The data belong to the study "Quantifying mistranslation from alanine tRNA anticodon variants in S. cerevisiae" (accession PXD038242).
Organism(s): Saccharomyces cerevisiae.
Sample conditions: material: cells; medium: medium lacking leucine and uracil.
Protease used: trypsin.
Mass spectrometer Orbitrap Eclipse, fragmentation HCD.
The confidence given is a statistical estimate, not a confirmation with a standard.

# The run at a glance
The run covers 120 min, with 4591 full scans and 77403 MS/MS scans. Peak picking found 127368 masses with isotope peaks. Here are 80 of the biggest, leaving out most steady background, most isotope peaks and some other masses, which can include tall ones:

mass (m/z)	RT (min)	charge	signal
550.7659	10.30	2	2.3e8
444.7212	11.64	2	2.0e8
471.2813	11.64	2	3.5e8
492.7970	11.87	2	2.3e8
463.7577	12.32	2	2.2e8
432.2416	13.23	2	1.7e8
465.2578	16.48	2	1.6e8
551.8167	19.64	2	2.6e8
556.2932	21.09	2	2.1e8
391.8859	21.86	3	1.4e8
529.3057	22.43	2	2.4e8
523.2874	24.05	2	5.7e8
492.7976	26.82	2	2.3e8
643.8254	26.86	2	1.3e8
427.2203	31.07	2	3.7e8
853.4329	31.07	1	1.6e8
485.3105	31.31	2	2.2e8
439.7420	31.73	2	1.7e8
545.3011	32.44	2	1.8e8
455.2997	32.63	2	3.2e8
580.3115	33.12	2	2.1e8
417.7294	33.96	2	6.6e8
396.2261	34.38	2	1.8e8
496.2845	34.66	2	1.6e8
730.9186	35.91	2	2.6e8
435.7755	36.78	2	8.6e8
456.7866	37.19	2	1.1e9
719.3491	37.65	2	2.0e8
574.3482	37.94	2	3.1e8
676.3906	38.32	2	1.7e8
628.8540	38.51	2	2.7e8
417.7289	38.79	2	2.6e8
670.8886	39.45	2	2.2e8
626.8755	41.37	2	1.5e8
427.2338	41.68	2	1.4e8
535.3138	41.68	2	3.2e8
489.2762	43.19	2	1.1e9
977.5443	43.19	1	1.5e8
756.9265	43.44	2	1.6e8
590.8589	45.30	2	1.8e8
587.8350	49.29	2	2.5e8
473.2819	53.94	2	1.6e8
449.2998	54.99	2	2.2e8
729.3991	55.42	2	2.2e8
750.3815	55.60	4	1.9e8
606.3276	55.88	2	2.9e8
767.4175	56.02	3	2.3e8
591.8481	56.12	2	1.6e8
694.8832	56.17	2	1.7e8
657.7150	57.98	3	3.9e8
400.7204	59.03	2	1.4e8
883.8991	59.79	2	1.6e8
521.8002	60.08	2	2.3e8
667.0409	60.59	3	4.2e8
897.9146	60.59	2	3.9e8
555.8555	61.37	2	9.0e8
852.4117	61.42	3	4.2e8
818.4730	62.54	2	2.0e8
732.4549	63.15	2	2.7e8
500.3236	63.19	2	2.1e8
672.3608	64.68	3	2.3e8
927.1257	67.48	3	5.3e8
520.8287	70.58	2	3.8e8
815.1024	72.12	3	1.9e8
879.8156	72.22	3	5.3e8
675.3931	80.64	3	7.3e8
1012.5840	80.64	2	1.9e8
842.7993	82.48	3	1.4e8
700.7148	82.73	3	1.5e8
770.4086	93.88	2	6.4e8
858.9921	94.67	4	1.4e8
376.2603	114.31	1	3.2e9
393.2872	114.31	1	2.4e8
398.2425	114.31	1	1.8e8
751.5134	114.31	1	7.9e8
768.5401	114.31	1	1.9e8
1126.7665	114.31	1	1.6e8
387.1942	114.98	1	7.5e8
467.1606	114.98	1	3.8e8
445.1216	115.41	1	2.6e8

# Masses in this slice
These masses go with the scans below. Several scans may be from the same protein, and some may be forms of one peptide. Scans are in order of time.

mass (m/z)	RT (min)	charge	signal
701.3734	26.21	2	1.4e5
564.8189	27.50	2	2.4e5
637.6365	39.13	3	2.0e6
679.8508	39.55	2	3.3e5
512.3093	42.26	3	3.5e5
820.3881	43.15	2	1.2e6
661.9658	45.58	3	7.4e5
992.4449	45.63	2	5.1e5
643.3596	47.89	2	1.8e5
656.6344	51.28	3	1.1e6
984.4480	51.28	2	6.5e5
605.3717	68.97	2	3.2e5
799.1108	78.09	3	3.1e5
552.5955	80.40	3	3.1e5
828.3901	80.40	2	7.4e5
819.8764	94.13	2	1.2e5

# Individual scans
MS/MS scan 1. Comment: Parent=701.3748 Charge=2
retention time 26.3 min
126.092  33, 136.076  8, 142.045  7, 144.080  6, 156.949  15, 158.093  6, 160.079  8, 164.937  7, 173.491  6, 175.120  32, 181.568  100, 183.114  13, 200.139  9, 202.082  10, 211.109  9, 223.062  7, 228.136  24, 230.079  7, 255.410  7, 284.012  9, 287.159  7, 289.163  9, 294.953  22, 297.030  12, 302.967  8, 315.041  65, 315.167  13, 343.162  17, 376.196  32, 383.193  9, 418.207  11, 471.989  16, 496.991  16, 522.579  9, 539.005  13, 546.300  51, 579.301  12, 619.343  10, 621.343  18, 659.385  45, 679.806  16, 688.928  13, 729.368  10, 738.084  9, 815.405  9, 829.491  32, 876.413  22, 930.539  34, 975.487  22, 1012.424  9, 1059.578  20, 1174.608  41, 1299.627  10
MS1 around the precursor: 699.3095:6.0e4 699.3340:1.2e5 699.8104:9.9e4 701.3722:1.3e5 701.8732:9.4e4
Match: LNDETK(ac)IK(ac)SNR
Reliability: probable
Protein: Lysine--tRNA ligase, mitochondrial (MSK1, P32048)
Ion assignments: 175.12 (y1 +R); 289.16 (y2 +N); 376.20 (y3 +S); 546.30 (y4 +K(ac)); 659.39 (y5 +I); 829.49 (y6 +K(ac)); 930.54 (y7 +T); 1059.58 (y8 +E); 1174.61 (y9 +D); 228.14 (b2 +LN); 343.16 (b3 +D); 158.09 (y1-NH3); 211.11 (b2-NH3); 200.14 (a2); 315.17 (a3); 202.08 (internal-SN); 230.08 (internal-ND); 126.09 (imm. K(ac)-NH3)

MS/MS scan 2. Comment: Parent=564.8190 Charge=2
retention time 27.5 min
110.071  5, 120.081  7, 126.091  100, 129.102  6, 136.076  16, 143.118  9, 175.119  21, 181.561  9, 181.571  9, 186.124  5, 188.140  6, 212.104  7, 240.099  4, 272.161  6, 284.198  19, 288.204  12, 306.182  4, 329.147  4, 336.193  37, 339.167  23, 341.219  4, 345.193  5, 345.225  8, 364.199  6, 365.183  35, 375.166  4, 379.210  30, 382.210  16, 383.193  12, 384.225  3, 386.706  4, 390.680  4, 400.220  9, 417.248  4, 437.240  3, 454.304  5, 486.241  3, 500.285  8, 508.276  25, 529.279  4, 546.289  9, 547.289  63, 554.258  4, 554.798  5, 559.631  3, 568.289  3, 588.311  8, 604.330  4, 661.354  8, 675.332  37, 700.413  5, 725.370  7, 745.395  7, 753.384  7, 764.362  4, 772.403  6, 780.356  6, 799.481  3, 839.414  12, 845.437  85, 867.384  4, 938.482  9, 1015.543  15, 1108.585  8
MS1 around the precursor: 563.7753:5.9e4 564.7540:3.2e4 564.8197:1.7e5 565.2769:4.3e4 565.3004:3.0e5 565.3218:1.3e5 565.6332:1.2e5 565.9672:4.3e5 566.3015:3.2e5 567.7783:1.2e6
Match: LK(ac)K(ac)EEEIR
Reliability: probable
Protein: Chromatin assembly factor 1 subunit A (RLF2, Q12495)
Ion assignments: 175.12 (y1 +R); 288.20 (y2 +I); 417.25 (y3 +E); 546.29 (y4 +E); 675.33 (y5 +E); 845.44 (y6 +K(ac)); 1015.54 (y7 +K(ac)); 508.28 (y7++); 284.20 (b2 +LK(ac)); 454.30 (b3 +K(ac)); 400.22 (y3-NH3); 126.09 (imm. K(ac)-NH3); 143.12 (imm. K(ac))

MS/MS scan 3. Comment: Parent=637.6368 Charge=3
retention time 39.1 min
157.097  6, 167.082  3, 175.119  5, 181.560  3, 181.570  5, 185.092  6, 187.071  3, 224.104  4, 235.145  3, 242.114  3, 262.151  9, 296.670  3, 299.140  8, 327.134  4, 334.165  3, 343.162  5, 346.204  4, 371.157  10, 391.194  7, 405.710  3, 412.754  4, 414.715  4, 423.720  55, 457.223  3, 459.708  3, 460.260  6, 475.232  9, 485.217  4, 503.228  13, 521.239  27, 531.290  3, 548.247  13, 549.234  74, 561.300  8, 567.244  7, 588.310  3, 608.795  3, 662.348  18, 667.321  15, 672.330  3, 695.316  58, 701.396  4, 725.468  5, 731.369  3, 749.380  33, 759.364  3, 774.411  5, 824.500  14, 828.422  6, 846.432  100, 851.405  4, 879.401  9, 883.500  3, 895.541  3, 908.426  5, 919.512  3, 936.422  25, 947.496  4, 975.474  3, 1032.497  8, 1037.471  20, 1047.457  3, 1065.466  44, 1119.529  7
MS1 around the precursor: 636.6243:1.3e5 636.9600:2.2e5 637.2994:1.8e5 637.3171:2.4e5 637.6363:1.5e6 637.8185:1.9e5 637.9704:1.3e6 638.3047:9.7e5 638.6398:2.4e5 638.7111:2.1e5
Match: DREFFPSGEPSTK(ac)ESR
Reliability: secure
Protein: Damage-control phosphatase YMR027W (YMR027W, Q04371)
Ion assignments: 175.12 (y1 +R); 262.15 (y2 +S); 391.19 (y3 +E); 561.30 (y4 +K(ac)); 662.35 (y5 +T); 749.38 (y6 +S); 846.43 (y7 +P); 423.72 (y7++); 975.47 (y8 +E); 1032.50 (y9 +G); 1119.53 (y10 +S); 608.80 (y11++ +P); 548.25 (b4); 695.32 (b5 +F); 879.40 (b7 +PS); 936.42 (b8 +G); 1065.47 (b9 +E); 731.37 (y6-H2O); 828.42 (y7-H2O); 414.72 (y7-H2O++); 459.71 (b8-H2O++); 1047.46 (b9-H2O); 667.32 (a5); 851.41 (a7); 908.43 (a8); 1037.47 (a9); 157.10 (internal-PS-CO); 167.08 (internal-PS-H2O); 185.09 (internal-PS); 187.07 (internal-GE); 224.10 (internal-PSG-H2O); 242.11 (internal-PSG); 371.16 (internal-PSGE); 521.24 (internal-EFFP)

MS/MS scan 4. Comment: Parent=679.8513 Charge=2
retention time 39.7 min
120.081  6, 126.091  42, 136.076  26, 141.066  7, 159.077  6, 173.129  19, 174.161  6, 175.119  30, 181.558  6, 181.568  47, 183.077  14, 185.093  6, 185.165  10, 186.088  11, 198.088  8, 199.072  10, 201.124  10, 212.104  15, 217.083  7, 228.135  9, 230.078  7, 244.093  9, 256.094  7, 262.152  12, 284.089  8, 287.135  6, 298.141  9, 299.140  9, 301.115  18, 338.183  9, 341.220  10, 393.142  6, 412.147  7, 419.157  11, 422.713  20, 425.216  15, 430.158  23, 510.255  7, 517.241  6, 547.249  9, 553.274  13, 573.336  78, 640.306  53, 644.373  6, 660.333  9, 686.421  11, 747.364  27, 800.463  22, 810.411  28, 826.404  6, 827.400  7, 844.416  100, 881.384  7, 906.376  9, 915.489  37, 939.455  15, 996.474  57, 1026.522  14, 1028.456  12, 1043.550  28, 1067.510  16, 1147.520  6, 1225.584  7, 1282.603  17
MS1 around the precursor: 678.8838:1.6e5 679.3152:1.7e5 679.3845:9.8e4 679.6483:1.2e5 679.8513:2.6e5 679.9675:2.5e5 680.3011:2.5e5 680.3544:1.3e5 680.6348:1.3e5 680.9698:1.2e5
Match: ESVQDNLPSTIR
Reliability: secure
Protein: Arrestin-related trafficking adapter 3 (ALY2, P47029)
Ion assignments: 175.12 (y1 +R); 573.34 (y5); 686.42 (y6 +L); 800.46 (y7 +N); 915.49 (y8 +D); 1043.55 (y9 +Q); 217.08 (b2 +ES); 1026.52 (y9-NH3); 199.07 (b2-H2O); 298.14 (b3-H2O)

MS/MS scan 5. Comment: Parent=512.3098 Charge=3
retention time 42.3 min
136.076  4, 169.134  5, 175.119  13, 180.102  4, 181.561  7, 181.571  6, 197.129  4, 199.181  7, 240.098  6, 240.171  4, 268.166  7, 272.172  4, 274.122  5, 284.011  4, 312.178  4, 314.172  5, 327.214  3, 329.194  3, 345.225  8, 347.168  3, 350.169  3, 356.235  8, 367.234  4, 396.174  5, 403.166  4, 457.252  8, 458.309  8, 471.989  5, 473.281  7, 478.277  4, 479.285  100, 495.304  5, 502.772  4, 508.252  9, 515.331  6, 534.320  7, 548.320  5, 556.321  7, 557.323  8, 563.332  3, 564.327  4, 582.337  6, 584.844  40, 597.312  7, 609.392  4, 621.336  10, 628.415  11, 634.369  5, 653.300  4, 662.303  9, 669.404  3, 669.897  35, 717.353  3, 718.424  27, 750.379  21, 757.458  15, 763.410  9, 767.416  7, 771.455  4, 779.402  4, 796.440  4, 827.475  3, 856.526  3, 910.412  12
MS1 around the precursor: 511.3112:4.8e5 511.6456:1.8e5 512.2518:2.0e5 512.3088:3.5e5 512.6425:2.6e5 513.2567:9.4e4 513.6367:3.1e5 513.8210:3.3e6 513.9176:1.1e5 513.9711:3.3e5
Match: VPK(ac)TQLDK(ac)LRPR
Reliability: probable
Protein: Small nuclear ribonucleoprotein-associated protein B (SMB1, P40018)
Ion assignments: 175.12 (y1 +R); 272.17 (y2 +P); 356.24 (y5++ +K(ac)LR); 534.32 (y8++ +QLD); 584.84 (y9++ +T); 669.90 (y10++ +K(ac)); 718.42 (y11++ +P); 479.29 (y11+++); 197.13 (b2 +VP); 367.23 (b3 +K(ac)); 169.13 (a2)

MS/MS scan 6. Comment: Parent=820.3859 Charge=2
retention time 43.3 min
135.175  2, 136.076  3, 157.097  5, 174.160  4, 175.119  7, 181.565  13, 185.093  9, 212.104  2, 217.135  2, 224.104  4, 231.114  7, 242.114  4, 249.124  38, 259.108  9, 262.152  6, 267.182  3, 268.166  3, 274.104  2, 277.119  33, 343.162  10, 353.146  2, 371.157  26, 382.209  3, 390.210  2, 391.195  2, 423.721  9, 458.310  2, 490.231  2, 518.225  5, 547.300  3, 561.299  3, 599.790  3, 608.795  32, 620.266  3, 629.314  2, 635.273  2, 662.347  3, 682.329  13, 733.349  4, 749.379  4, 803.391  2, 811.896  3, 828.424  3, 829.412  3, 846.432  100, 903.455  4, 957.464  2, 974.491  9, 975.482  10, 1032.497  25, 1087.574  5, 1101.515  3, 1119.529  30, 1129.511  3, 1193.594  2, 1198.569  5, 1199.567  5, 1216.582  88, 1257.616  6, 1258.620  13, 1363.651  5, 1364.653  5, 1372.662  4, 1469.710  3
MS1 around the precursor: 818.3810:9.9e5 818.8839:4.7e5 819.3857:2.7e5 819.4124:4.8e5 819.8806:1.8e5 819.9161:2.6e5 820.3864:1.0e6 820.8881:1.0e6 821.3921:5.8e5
Against scan 3, this peptide measures about 271.13 Da lighter. Recurring here: that scan's y5, y6, y7, y7++, y8, y9, y10 and y11++. Moved by the same mass: scan 3's b4 to 277.12 (b2 here).
Match: EFFPSGEPSTK(ac)ESR
Reliability: secure
Protein: Damage-control phosphatase YMR027W (YMR027W, Q04371)
Ion assignments: 175.12 (y1 +R); 262.15 (y2 +S); 391.20 (y3 +E); 561.30 (y4 +K(ac)); 662.35 (y5 +T); 749.38 (y6 +S); 846.43 (y7 +P); 423.72 (y7++); 975.48 (y8 +E); 1032.50 (y9 +G); 1119.53 (y10 +S); 1216.58 (y11 +P); 608.80 (y11++); 1363.65 (y12 +F); 682.33 (y12++); 277.12 (b2 +EF); 828.42 (y7-H2O); 829.41 (y7-NH3); 957.46 (y8-H2O); 1101.52 (y10-H2O); 1198.57 (y11-H2O); 599.79 (y11-H2O++); 259.11 (b2-H2O); 249.12 (a2); 157.10 (internal-PS-CO); 185.09 (internal-PS); 224.10 (internal-PSG-H2O); 242.11 (internal-PSG); 274.10 (internal-SGE); 371.16 (internal-PSGE); 1199.57 (y11-H2O isotope); 1364.65 (y12 isotope)

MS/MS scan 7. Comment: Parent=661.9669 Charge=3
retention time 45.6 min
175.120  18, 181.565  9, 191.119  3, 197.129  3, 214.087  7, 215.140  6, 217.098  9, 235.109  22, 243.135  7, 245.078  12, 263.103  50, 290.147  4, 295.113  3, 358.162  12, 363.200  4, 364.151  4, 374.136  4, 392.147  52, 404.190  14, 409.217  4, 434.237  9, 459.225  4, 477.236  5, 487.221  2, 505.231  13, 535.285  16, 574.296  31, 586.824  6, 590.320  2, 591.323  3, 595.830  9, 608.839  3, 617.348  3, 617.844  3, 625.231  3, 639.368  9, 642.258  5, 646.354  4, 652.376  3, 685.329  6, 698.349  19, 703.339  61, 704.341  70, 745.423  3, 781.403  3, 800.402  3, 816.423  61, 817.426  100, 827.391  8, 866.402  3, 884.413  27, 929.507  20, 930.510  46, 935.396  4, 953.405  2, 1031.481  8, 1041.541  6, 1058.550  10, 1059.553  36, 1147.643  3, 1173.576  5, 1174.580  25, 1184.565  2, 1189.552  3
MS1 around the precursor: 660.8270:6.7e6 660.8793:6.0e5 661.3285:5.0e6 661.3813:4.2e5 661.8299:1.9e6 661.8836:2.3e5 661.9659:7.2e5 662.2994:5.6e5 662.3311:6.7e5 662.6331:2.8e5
Match: FM(ox)TNDK(ac)GTFGEYTASTR
Reliability: probable
Protein: a variant or close relative of Damage-control phosphatase YMR027W (YMR027W, Q04371)
Ion assignments: 175.12 (y1 +R); 363.20 (y3 +ST); 434.24 (y4 +A); 535.29 (y5 +T); 698.35 (y6 +Y); 827.39 (y7 +E); 884.41 (y8 +G); 1031.48 (y9 +F); 1189.55 (y11 +GT); 295.11 (b2 +FM(ox)); 625.23 (b5 +TND); 953.41 (b8 +K(ac)GT); 866.40 (y8-H2O); 935.40 (b8-H2O)

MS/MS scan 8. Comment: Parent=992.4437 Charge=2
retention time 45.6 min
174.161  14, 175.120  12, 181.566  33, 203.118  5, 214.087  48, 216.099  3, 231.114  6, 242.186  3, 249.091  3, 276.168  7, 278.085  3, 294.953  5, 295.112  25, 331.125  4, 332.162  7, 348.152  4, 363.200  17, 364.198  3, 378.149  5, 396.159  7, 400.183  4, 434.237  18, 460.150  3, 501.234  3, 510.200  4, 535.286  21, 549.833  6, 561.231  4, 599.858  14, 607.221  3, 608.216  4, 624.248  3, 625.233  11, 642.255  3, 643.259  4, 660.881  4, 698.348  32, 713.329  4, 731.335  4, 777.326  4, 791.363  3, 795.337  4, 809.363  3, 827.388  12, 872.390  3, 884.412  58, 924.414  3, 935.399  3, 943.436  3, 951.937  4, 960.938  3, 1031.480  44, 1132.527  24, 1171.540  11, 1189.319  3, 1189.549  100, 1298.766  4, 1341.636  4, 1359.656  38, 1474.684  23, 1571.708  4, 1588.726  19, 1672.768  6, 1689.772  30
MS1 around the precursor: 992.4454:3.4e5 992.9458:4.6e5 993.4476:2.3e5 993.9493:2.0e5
Same neutral mass as scan 7, at another charge and at about the same time. Shared peaks include scan 7's y3, y4, y5, y6, y7, y8, y9 and y11.
Match: FM(ox)TNDK(ac)GTFGEYTASTR
Reliability: secure
Protein: a variant or close relative of Damage-control phosphatase YMR027W (YMR027W, Q04371)
Ion assignments: 175.12 (y1 +R); 276.17 (y2 +T); 363.20 (y3 +S); 434.24 (y4 +A); 535.29 (y5 +T); 698.35 (y6 +Y); 827.39 (y7 +E); 884.41 (y8 +G); 1031.48 (y9 +F); 1132.53 (y10 +T); 1189.55 (y11 +G); 1359.66 (y12 +K(ac)); 1474.68 (y13 +D); 1588.73 (y14 +N); 1689.77 (y15 +T); 295.11 (b2 +FM(ox)); 396.16 (b3 +T); 510.20 (b4 +N); 625.23 (b5 +D); 795.34 (b6 +K(ac)); 1171.54 (y11-H2O); 1341.64 (y12-H2O); 1571.71 (y14-NH3); 231.11 (b2-CH4SO); 332.16 (b3-CH4SO); 378.15 (b3-H2O); 561.23 (b5-CH4SO); 607.22 (b5-H2O); 731.34 (b6-CH4SO); 777.33 (b6-H2O); 935.40 (b8-H2O); 216.10 (internal-TN); 249.09 (internal-M(ox)T); 331.13 (internal-TND); 400.18 (internal-NDK(ac)); 501.23 (internal-TNDK(ac))

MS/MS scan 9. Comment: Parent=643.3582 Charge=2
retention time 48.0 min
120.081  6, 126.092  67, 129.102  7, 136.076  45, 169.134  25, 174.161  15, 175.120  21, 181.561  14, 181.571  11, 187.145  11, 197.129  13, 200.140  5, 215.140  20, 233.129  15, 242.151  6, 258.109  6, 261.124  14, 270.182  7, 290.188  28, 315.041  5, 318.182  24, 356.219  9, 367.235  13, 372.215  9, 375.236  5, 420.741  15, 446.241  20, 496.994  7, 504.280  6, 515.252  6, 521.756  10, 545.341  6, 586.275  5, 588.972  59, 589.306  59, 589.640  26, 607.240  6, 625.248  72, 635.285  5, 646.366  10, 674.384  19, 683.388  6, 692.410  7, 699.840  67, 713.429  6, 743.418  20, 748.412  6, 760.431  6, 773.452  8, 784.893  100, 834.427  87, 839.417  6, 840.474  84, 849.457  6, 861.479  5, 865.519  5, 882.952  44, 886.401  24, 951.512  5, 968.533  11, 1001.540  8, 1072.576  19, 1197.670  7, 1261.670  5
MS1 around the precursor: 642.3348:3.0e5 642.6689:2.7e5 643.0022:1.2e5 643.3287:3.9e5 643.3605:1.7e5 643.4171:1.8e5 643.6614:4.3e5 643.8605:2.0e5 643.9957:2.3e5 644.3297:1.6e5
Match: K(ac)FQPPPGFK(ac)R
Reliability: probable
Protein: Small nuclear ribonucleoprotein-associated protein B (SMB1, P40018)
Ion assignments: 175.12 (y1 +R); 646.37 (y5); 743.42 (y6 +P); 372.22 (y6++); 840.47 (y7 +P); 420.74 (y7++); 968.53 (y8 +Q); 318.18 (b2 +K(ac)F); 446.24 (b3 +Q); 951.51 (y8-NH3); 290.19 (a2); 120.08 (imm. F); 126.09 (imm. K(ac)-NH3)

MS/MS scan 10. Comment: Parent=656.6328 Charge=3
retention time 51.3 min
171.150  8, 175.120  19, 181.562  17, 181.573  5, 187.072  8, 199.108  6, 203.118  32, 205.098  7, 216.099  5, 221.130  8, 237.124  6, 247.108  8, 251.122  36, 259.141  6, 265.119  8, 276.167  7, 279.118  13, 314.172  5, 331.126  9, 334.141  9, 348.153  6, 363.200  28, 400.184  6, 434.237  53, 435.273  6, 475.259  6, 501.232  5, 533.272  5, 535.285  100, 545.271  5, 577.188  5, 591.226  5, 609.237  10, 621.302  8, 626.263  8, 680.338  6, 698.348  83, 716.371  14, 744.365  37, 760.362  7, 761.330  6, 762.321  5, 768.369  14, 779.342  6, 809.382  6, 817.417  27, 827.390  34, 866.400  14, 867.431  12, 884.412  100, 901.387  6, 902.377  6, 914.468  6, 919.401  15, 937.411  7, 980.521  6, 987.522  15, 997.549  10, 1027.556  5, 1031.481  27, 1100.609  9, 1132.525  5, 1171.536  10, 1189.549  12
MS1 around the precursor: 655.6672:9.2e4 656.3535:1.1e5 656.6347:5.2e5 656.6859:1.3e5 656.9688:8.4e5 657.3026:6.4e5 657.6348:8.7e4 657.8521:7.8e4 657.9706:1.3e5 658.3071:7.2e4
Against scan 8, the neutral mass is about 16.00 Da lighter. The peaks in common include that scan's y4, y5, y6, y7, y8, y9, y10 and y11. Moved by the same mass: that scan's b2 to 279.12, b5 to 609.24, b6 to 779.34.
Match: FMTNDK(ac)GTFGEYTASTR
Reliability: secure
Protein: a variant or close relative of Damage-control phosphatase YMR027W (YMR027W, Q04371)
Ion assignments: 175.12 (y1 +R); 276.17 (y2 +T); 363.20 (y3 +S); 434.24 (y4 +A); 535.29 (y5 +T); 698.35 (y6 +Y); 827.39 (y7 +E); 884.41 (y8 +G); 1031.48 (y9 +F); 1132.53 (y10 +T); 1189.55 (y11 +G); 680.34 (y12++ +K(ac)); 279.12 (b2 +FM); 609.24 (b5 +TND); 779.34 (b6 +K(ac)); 937.41 (b8 +GT); 259.14 (y2-NH3); 809.38 (y7-H2O); 866.40 (y8-H2O); 1171.54 (y11-H2O); 591.23 (b5-H2O); 761.33 (b6-H2O); 762.32 (b6-NH3); 919.40 (b8-H2O); 251.12 (a2); 187.07 (internal-GE); 205.10 (internal-FG); 216.10 (internal-TN); 237.12 (internal-YT-CO); 247.11 (internal-YT-H2O); 265.12 (internal-YT); 331.13 (internal-TND); 334.14 (internal-FGE); 400.18 (internal-NDK(ac)); 501.23 (internal-TNDK(ac))

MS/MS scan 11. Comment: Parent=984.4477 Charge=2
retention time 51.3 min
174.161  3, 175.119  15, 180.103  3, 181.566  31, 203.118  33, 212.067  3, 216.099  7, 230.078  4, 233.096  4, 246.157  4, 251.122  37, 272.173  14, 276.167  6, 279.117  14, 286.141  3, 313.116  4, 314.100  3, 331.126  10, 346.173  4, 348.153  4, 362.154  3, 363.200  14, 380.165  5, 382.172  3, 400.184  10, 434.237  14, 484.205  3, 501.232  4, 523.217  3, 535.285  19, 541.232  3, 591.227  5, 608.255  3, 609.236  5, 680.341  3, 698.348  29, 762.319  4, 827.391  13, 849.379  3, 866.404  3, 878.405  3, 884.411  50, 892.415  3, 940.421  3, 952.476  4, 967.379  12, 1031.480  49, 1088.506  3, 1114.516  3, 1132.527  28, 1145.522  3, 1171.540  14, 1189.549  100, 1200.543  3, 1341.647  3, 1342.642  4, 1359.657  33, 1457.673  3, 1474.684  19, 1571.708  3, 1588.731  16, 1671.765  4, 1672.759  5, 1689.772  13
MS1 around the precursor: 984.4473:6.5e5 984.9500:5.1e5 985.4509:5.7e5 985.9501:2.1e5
Same neutral mass as scan 10, in a different charge state and at about the same time. The peaks in common include that scan's y4, y5, y6, y7, y8, y9, y10 and y11.
Match: FMTNDK(ac)GTFGEYTASTR
Reliability: secure
Protein: a variant or close relative of Damage-control phosphatase YMR027W (YMR027W, Q04371)
Ion assignments: 175.12 (y1 +R); 276.17 (y2 +T); 363.20 (y3 +S); 434.24 (y4 +A); 535.29 (y5 +T); 698.35 (y6 +Y); 827.39 (y7 +E); 884.41 (y8 +G); 1031.48 (y9 +F); 1132.53 (y10 +T); 1189.55 (y11 +G); 1359.66 (y12 +K(ac)); 1474.68 (y13 +D); 1588.73 (y14 +N); 1689.77 (y15 +T); 279.12 (b2 +FM); 380.17 (b3 +T); 609.24 (b5 +ND); 346.17 (y3-NH3); 866.40 (y8-H2O); 1114.52 (y10-H2O); 1171.54 (y11-H2O); 1341.65 (y12-H2O); 1342.64 (y12-NH3); 1571.71 (y14-NH3); 1671.77 (y15-H2O); 1672.76 (y15-NH3); 362.15 (b3-H2O); 591.23 (b5-H2O); 762.32 (b6-NH3); 251.12 (a2); 216.10 (internal-TN); 230.08 (internal-ND); 233.10 (internal-MT); 286.14 (internal-DK(ac)); 313.12 (internal-TND-H2O); 331.13 (internal-TND); 400.18 (internal-NDK(ac)); 501.23 (internal-TNDK(ac))

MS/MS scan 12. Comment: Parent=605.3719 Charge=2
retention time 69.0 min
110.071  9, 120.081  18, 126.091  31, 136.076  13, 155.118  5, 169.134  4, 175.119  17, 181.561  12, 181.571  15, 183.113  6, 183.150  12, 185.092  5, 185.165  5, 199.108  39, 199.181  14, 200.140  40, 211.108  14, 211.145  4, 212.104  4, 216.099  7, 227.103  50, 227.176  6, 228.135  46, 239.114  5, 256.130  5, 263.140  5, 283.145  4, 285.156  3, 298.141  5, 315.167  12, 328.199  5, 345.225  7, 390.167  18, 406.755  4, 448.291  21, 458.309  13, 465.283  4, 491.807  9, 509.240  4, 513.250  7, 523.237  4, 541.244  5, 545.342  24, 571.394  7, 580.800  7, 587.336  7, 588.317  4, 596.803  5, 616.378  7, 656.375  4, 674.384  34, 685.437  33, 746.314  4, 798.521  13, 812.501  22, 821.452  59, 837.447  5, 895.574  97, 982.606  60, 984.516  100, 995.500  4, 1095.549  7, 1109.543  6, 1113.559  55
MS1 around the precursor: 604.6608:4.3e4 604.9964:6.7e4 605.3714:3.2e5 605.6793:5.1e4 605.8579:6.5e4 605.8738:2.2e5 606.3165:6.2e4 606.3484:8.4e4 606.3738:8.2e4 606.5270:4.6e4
Match: NLSPINLLK(ac)R
Reliability: secure
Protein: Arrestin-related trafficking adapter 3 (ALY2, P47029)
Ion assignments: 175.12 (y1 +R); 345.23 (y2 +K(ac)); 458.31 (y3 +L); 571.39 (y4 +L); 685.44 (y5 +N); 798.52 (y6 +I); 895.57 (y7 +P); 448.29 (y7++); 982.61 (y8 +S); 491.81 (y8++); 228.14 (b2 +NL); 315.17 (b3 +S); 328.20 (y2-NH3); 211.11 (b2-NH3); 298.14 (b3-NH3); 200.14 (a2); 126.09 (imm. K(ac)-NH3)

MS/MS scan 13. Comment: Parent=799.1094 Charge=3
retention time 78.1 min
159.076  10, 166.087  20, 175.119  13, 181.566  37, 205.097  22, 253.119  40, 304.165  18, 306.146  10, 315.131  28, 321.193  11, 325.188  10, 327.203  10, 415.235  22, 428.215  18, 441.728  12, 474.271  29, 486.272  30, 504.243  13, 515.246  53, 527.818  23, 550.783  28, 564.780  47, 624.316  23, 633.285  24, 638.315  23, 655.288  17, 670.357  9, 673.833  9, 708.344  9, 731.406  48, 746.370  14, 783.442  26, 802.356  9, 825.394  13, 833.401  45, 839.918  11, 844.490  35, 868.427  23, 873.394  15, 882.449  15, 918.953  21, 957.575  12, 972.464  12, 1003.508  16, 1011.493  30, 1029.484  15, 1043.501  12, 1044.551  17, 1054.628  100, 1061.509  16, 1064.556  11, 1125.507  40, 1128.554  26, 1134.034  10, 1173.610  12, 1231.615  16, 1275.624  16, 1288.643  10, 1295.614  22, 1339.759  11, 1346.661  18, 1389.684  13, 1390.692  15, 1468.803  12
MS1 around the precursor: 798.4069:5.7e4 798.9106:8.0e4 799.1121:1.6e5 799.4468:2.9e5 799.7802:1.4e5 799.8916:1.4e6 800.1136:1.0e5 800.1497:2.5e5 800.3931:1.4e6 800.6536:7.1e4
Match: GEQILSTVVEDK(ac)PLLSK(ac)K(ac)ER
Reliability: probable
Protein: Small nuclear ribonucleoprotein-associated protein B (SMB1, P40018)
Ion assignments: 175.12 (y1 +R); 304.17 (y2 +E); 474.27 (y3 +K(ac)); 731.41 (y5 +SK(ac)); 844.49 (y6 +L); 957.58 (y7 +L); 1054.63 (y8 +P); 527.82 (y8++); 1339.76 (y10 +DK(ac)); 1468.80 (y11 +E); 315.13 (b3 +GEQ); 428.22 (b4 +I); 159.08 (a2)

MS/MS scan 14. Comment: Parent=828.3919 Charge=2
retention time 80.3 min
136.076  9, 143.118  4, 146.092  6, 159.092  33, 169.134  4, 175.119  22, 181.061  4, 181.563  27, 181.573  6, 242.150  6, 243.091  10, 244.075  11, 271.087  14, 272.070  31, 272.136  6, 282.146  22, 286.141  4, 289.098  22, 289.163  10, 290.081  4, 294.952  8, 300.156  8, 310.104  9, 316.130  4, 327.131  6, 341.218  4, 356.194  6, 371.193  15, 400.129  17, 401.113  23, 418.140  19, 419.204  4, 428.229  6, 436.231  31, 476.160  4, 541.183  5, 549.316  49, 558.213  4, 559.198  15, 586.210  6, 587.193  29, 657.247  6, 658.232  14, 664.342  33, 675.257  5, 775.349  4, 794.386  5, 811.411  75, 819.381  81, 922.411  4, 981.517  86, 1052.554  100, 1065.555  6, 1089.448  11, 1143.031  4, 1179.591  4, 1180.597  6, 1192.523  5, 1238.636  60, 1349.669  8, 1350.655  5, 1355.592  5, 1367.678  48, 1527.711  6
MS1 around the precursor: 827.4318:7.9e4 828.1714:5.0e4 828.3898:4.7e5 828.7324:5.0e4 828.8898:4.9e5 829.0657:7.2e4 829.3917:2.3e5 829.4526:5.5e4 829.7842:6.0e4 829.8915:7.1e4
Match: QC(cam)EWAK(ac)FDIFNR
Reliability: secure
Protein: Damage-control phosphatase YMR027W (YMR027W, Q04371)
Ion assignments: 175.12 (y1 +R); 289.16 (y2 +N); 436.23 (y3 +F); 549.32 (y4 +I); 664.34 (y5 +D); 811.41 (y6 +F); 981.52 (y7 +K(ac)); 1052.55 (y8 +A); 1238.64 (y9 +W); 1367.68 (y10 +E); 1527.71 (y11 +C(cam)); 289.10 (b2 +QC(cam)); 418.14 (b3 +E); 675.26 (b5 +WA); 272.14 (y2-NH3); 419.20 (y3-NH3); 794.39 (y6-NH3); 1349.67 (y10-H2O); 1350.66 (y10-NH3); 271.09 (b2-H2O); 272.07 (b2-NH3); 400.13 (b3-H2O); 401.11 (b3-NH3); 586.21 (b4-H2O); 587.19 (b4-NH3); 657.25 (b5-H2O); 658.23 (b5-NH3); 1089.45 (b8-H2O); 819.38 (precursor-H2O++); 242.15 (internal-AK(ac)); 290.08 (internal-C(cam)E); 316.13 (internal-EW); 428.23 (internal-WAK(ac)); 476.16 (internal-C(cam)EW); 143.12 (imm. K(ac)); 159.09 (imm. W)

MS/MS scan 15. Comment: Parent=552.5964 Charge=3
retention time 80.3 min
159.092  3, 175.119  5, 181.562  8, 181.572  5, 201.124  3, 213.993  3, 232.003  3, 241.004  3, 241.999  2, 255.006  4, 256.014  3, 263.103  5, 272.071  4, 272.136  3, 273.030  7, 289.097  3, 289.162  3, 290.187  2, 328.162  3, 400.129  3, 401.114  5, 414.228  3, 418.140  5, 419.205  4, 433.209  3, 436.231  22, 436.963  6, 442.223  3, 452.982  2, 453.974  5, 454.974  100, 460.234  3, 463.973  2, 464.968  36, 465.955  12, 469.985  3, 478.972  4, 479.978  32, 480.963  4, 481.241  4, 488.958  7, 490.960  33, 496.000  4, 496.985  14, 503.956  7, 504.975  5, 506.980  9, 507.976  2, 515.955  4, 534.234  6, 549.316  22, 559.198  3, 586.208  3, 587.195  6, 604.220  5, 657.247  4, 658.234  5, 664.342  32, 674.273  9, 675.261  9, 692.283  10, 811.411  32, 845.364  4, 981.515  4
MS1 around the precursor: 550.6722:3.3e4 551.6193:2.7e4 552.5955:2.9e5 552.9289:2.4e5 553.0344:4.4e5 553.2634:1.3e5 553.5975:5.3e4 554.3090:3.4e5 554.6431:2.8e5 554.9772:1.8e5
Same neutral mass as scan 14, in a different charge state and at about the same time. The peaks in common include that scan's b5, y1, y2, y3, y4, y5, y6 and y7.
Match: QC(cam)EWAK(ac)FDIFNR
Reliability: secure
Protein: Damage-control phosphatase YMR027W (YMR027W, Q04371)
Ion assignments: 175.12 (y1 +R); 289.16 (y2 +N); 436.23 (y3 +F); 549.32 (y4 +I); 664.34 (y5 +D); 811.41 (y6 +F); 981.52 (y7 +K(ac)); 289.10 (b2 +QC(cam)); 418.14 (b3 +E); 604.22 (b4 +W); 675.26 (b5 +A); 845.36 (b6 +K(ac)); 272.14 (y2-NH3); 419.21 (y3-NH3); 272.07 (b2-NH3); 400.13 (b3-H2O); 401.11 (b3-NH3); 586.21 (b4-H2O); 587.20 (b4-NH3); 657.25 (b5-H2O); 658.23 (b5-NH3); 433.21 (internal-K(ac)FD); 159.09 (imm. W)

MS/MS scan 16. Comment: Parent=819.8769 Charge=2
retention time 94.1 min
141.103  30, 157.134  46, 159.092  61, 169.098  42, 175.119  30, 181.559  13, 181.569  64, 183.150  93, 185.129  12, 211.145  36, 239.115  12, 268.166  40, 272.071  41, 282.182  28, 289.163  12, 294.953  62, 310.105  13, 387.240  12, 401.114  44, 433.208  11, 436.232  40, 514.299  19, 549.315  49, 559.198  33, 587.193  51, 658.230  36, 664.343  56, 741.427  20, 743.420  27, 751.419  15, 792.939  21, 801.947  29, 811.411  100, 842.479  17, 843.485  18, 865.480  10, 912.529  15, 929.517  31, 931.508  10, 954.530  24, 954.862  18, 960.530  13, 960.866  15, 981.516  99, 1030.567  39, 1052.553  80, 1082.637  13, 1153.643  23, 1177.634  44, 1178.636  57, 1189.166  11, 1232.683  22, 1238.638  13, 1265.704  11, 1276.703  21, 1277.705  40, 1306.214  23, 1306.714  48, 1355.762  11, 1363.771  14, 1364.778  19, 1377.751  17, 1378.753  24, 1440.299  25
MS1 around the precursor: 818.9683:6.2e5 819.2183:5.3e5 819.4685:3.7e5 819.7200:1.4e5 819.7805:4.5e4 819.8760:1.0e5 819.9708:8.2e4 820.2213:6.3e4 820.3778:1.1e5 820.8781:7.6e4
Compared with scan 15, this peptide measures about 17.03 Da lighter. The peaks in common include that scan's y1, y2, y3, y4, y5, y6 and y7. Moved by the same mass: scan 15's b2 to 272.07, b3 to 401.11, b4 to 587.19, b5 to 658.23.
Match: (pyro)-QC(cam)EWAK(ac)FDIFNR
Reliability: secure
Protein: Damage-control phosphatase YMR027W (YMR027W, Q04371)
Ion assignments: 175.12 (y1 +R); 289.16 (y2 +N); 436.23 (y3 +F); 549.32 (y4 +I); 664.34 (y5 +D); 811.41 (y6 +F); 981.52 (y7 +K(ac)); 1052.55 (y8 +A); 1238.64 (y9 +W); 272.07 (b2 +(pyro)-QC(cam)); 401.11 (b3 +E); 587.19 (b4 +W); 658.23 (b5 +A); 559.20 (a4); 433.21 (internal-K(ac)FD); 159.09 (imm. W)

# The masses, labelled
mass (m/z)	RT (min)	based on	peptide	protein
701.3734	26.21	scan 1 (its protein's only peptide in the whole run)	LNDETK(ac)IK(ac)SNR	MSK1 (rests on one peptide)
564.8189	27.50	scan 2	LK(ac)K(ac)EEEIR	RLF2
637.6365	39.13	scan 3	DREFFPSGEPSTK(ac)ESR	YMR027W
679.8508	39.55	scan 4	ESVQDNLPSTIR	ALY2
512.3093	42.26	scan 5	VPK(ac)TQLDK(ac)LRPR	SMB1
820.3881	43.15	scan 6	EFFPSGEPSTK(ac)ESR	YMR027W
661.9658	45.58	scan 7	FM(ox)TNDK(ac)GTFGEYTASTR	a variant or close relative of YMR027W
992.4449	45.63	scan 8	FM(ox)TNDK(ac)GTFGEYTASTR	a variant or close relative of YMR027W
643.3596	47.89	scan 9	K(ac)FQPPPGFK(ac)R	SMB1
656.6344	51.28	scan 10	FMTNDK(ac)GTFGEYTASTR	a variant or close relative of YMR027W
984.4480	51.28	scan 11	FMTNDK(ac)GTFGEYTASTR	a variant or close relative of YMR027W
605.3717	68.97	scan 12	NLSPINLLK(ac)R	ALY2
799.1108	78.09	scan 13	GEQILSTVVEDK(ac)PLLSK(ac)K(ac)ER	SMB1
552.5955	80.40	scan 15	QC(cam)EWAK(ac)FDIFNR	YMR027W
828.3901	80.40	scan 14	QC(cam)EWAK(ac)FDIFNR	YMR027W
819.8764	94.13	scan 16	(pyro)-QC(cam)EWAK(ac)FDIFNR	YMR027W

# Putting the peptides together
- Scans 3, 6, 7, 8, 10, 11, 14, 15 and 16: 4 peptides of Damage-control phosphatase YMR027W (YMR027W, Q04371) or of its close relatives.
- Scans 4 and 12: 2 peptides of Arrestin-related trafficking adapter 3 (ALY2, P47029). These scans cover residues 211-220 and 837-848 of its 1046 residues.
- Scans 5, 9 and 13: 3 peptides of Small nuclear ribonucleoprotein-associated protein B (SMB1, P40018). These scans cover residues 53-64, 89-108 and 186-195 of its 196 residues.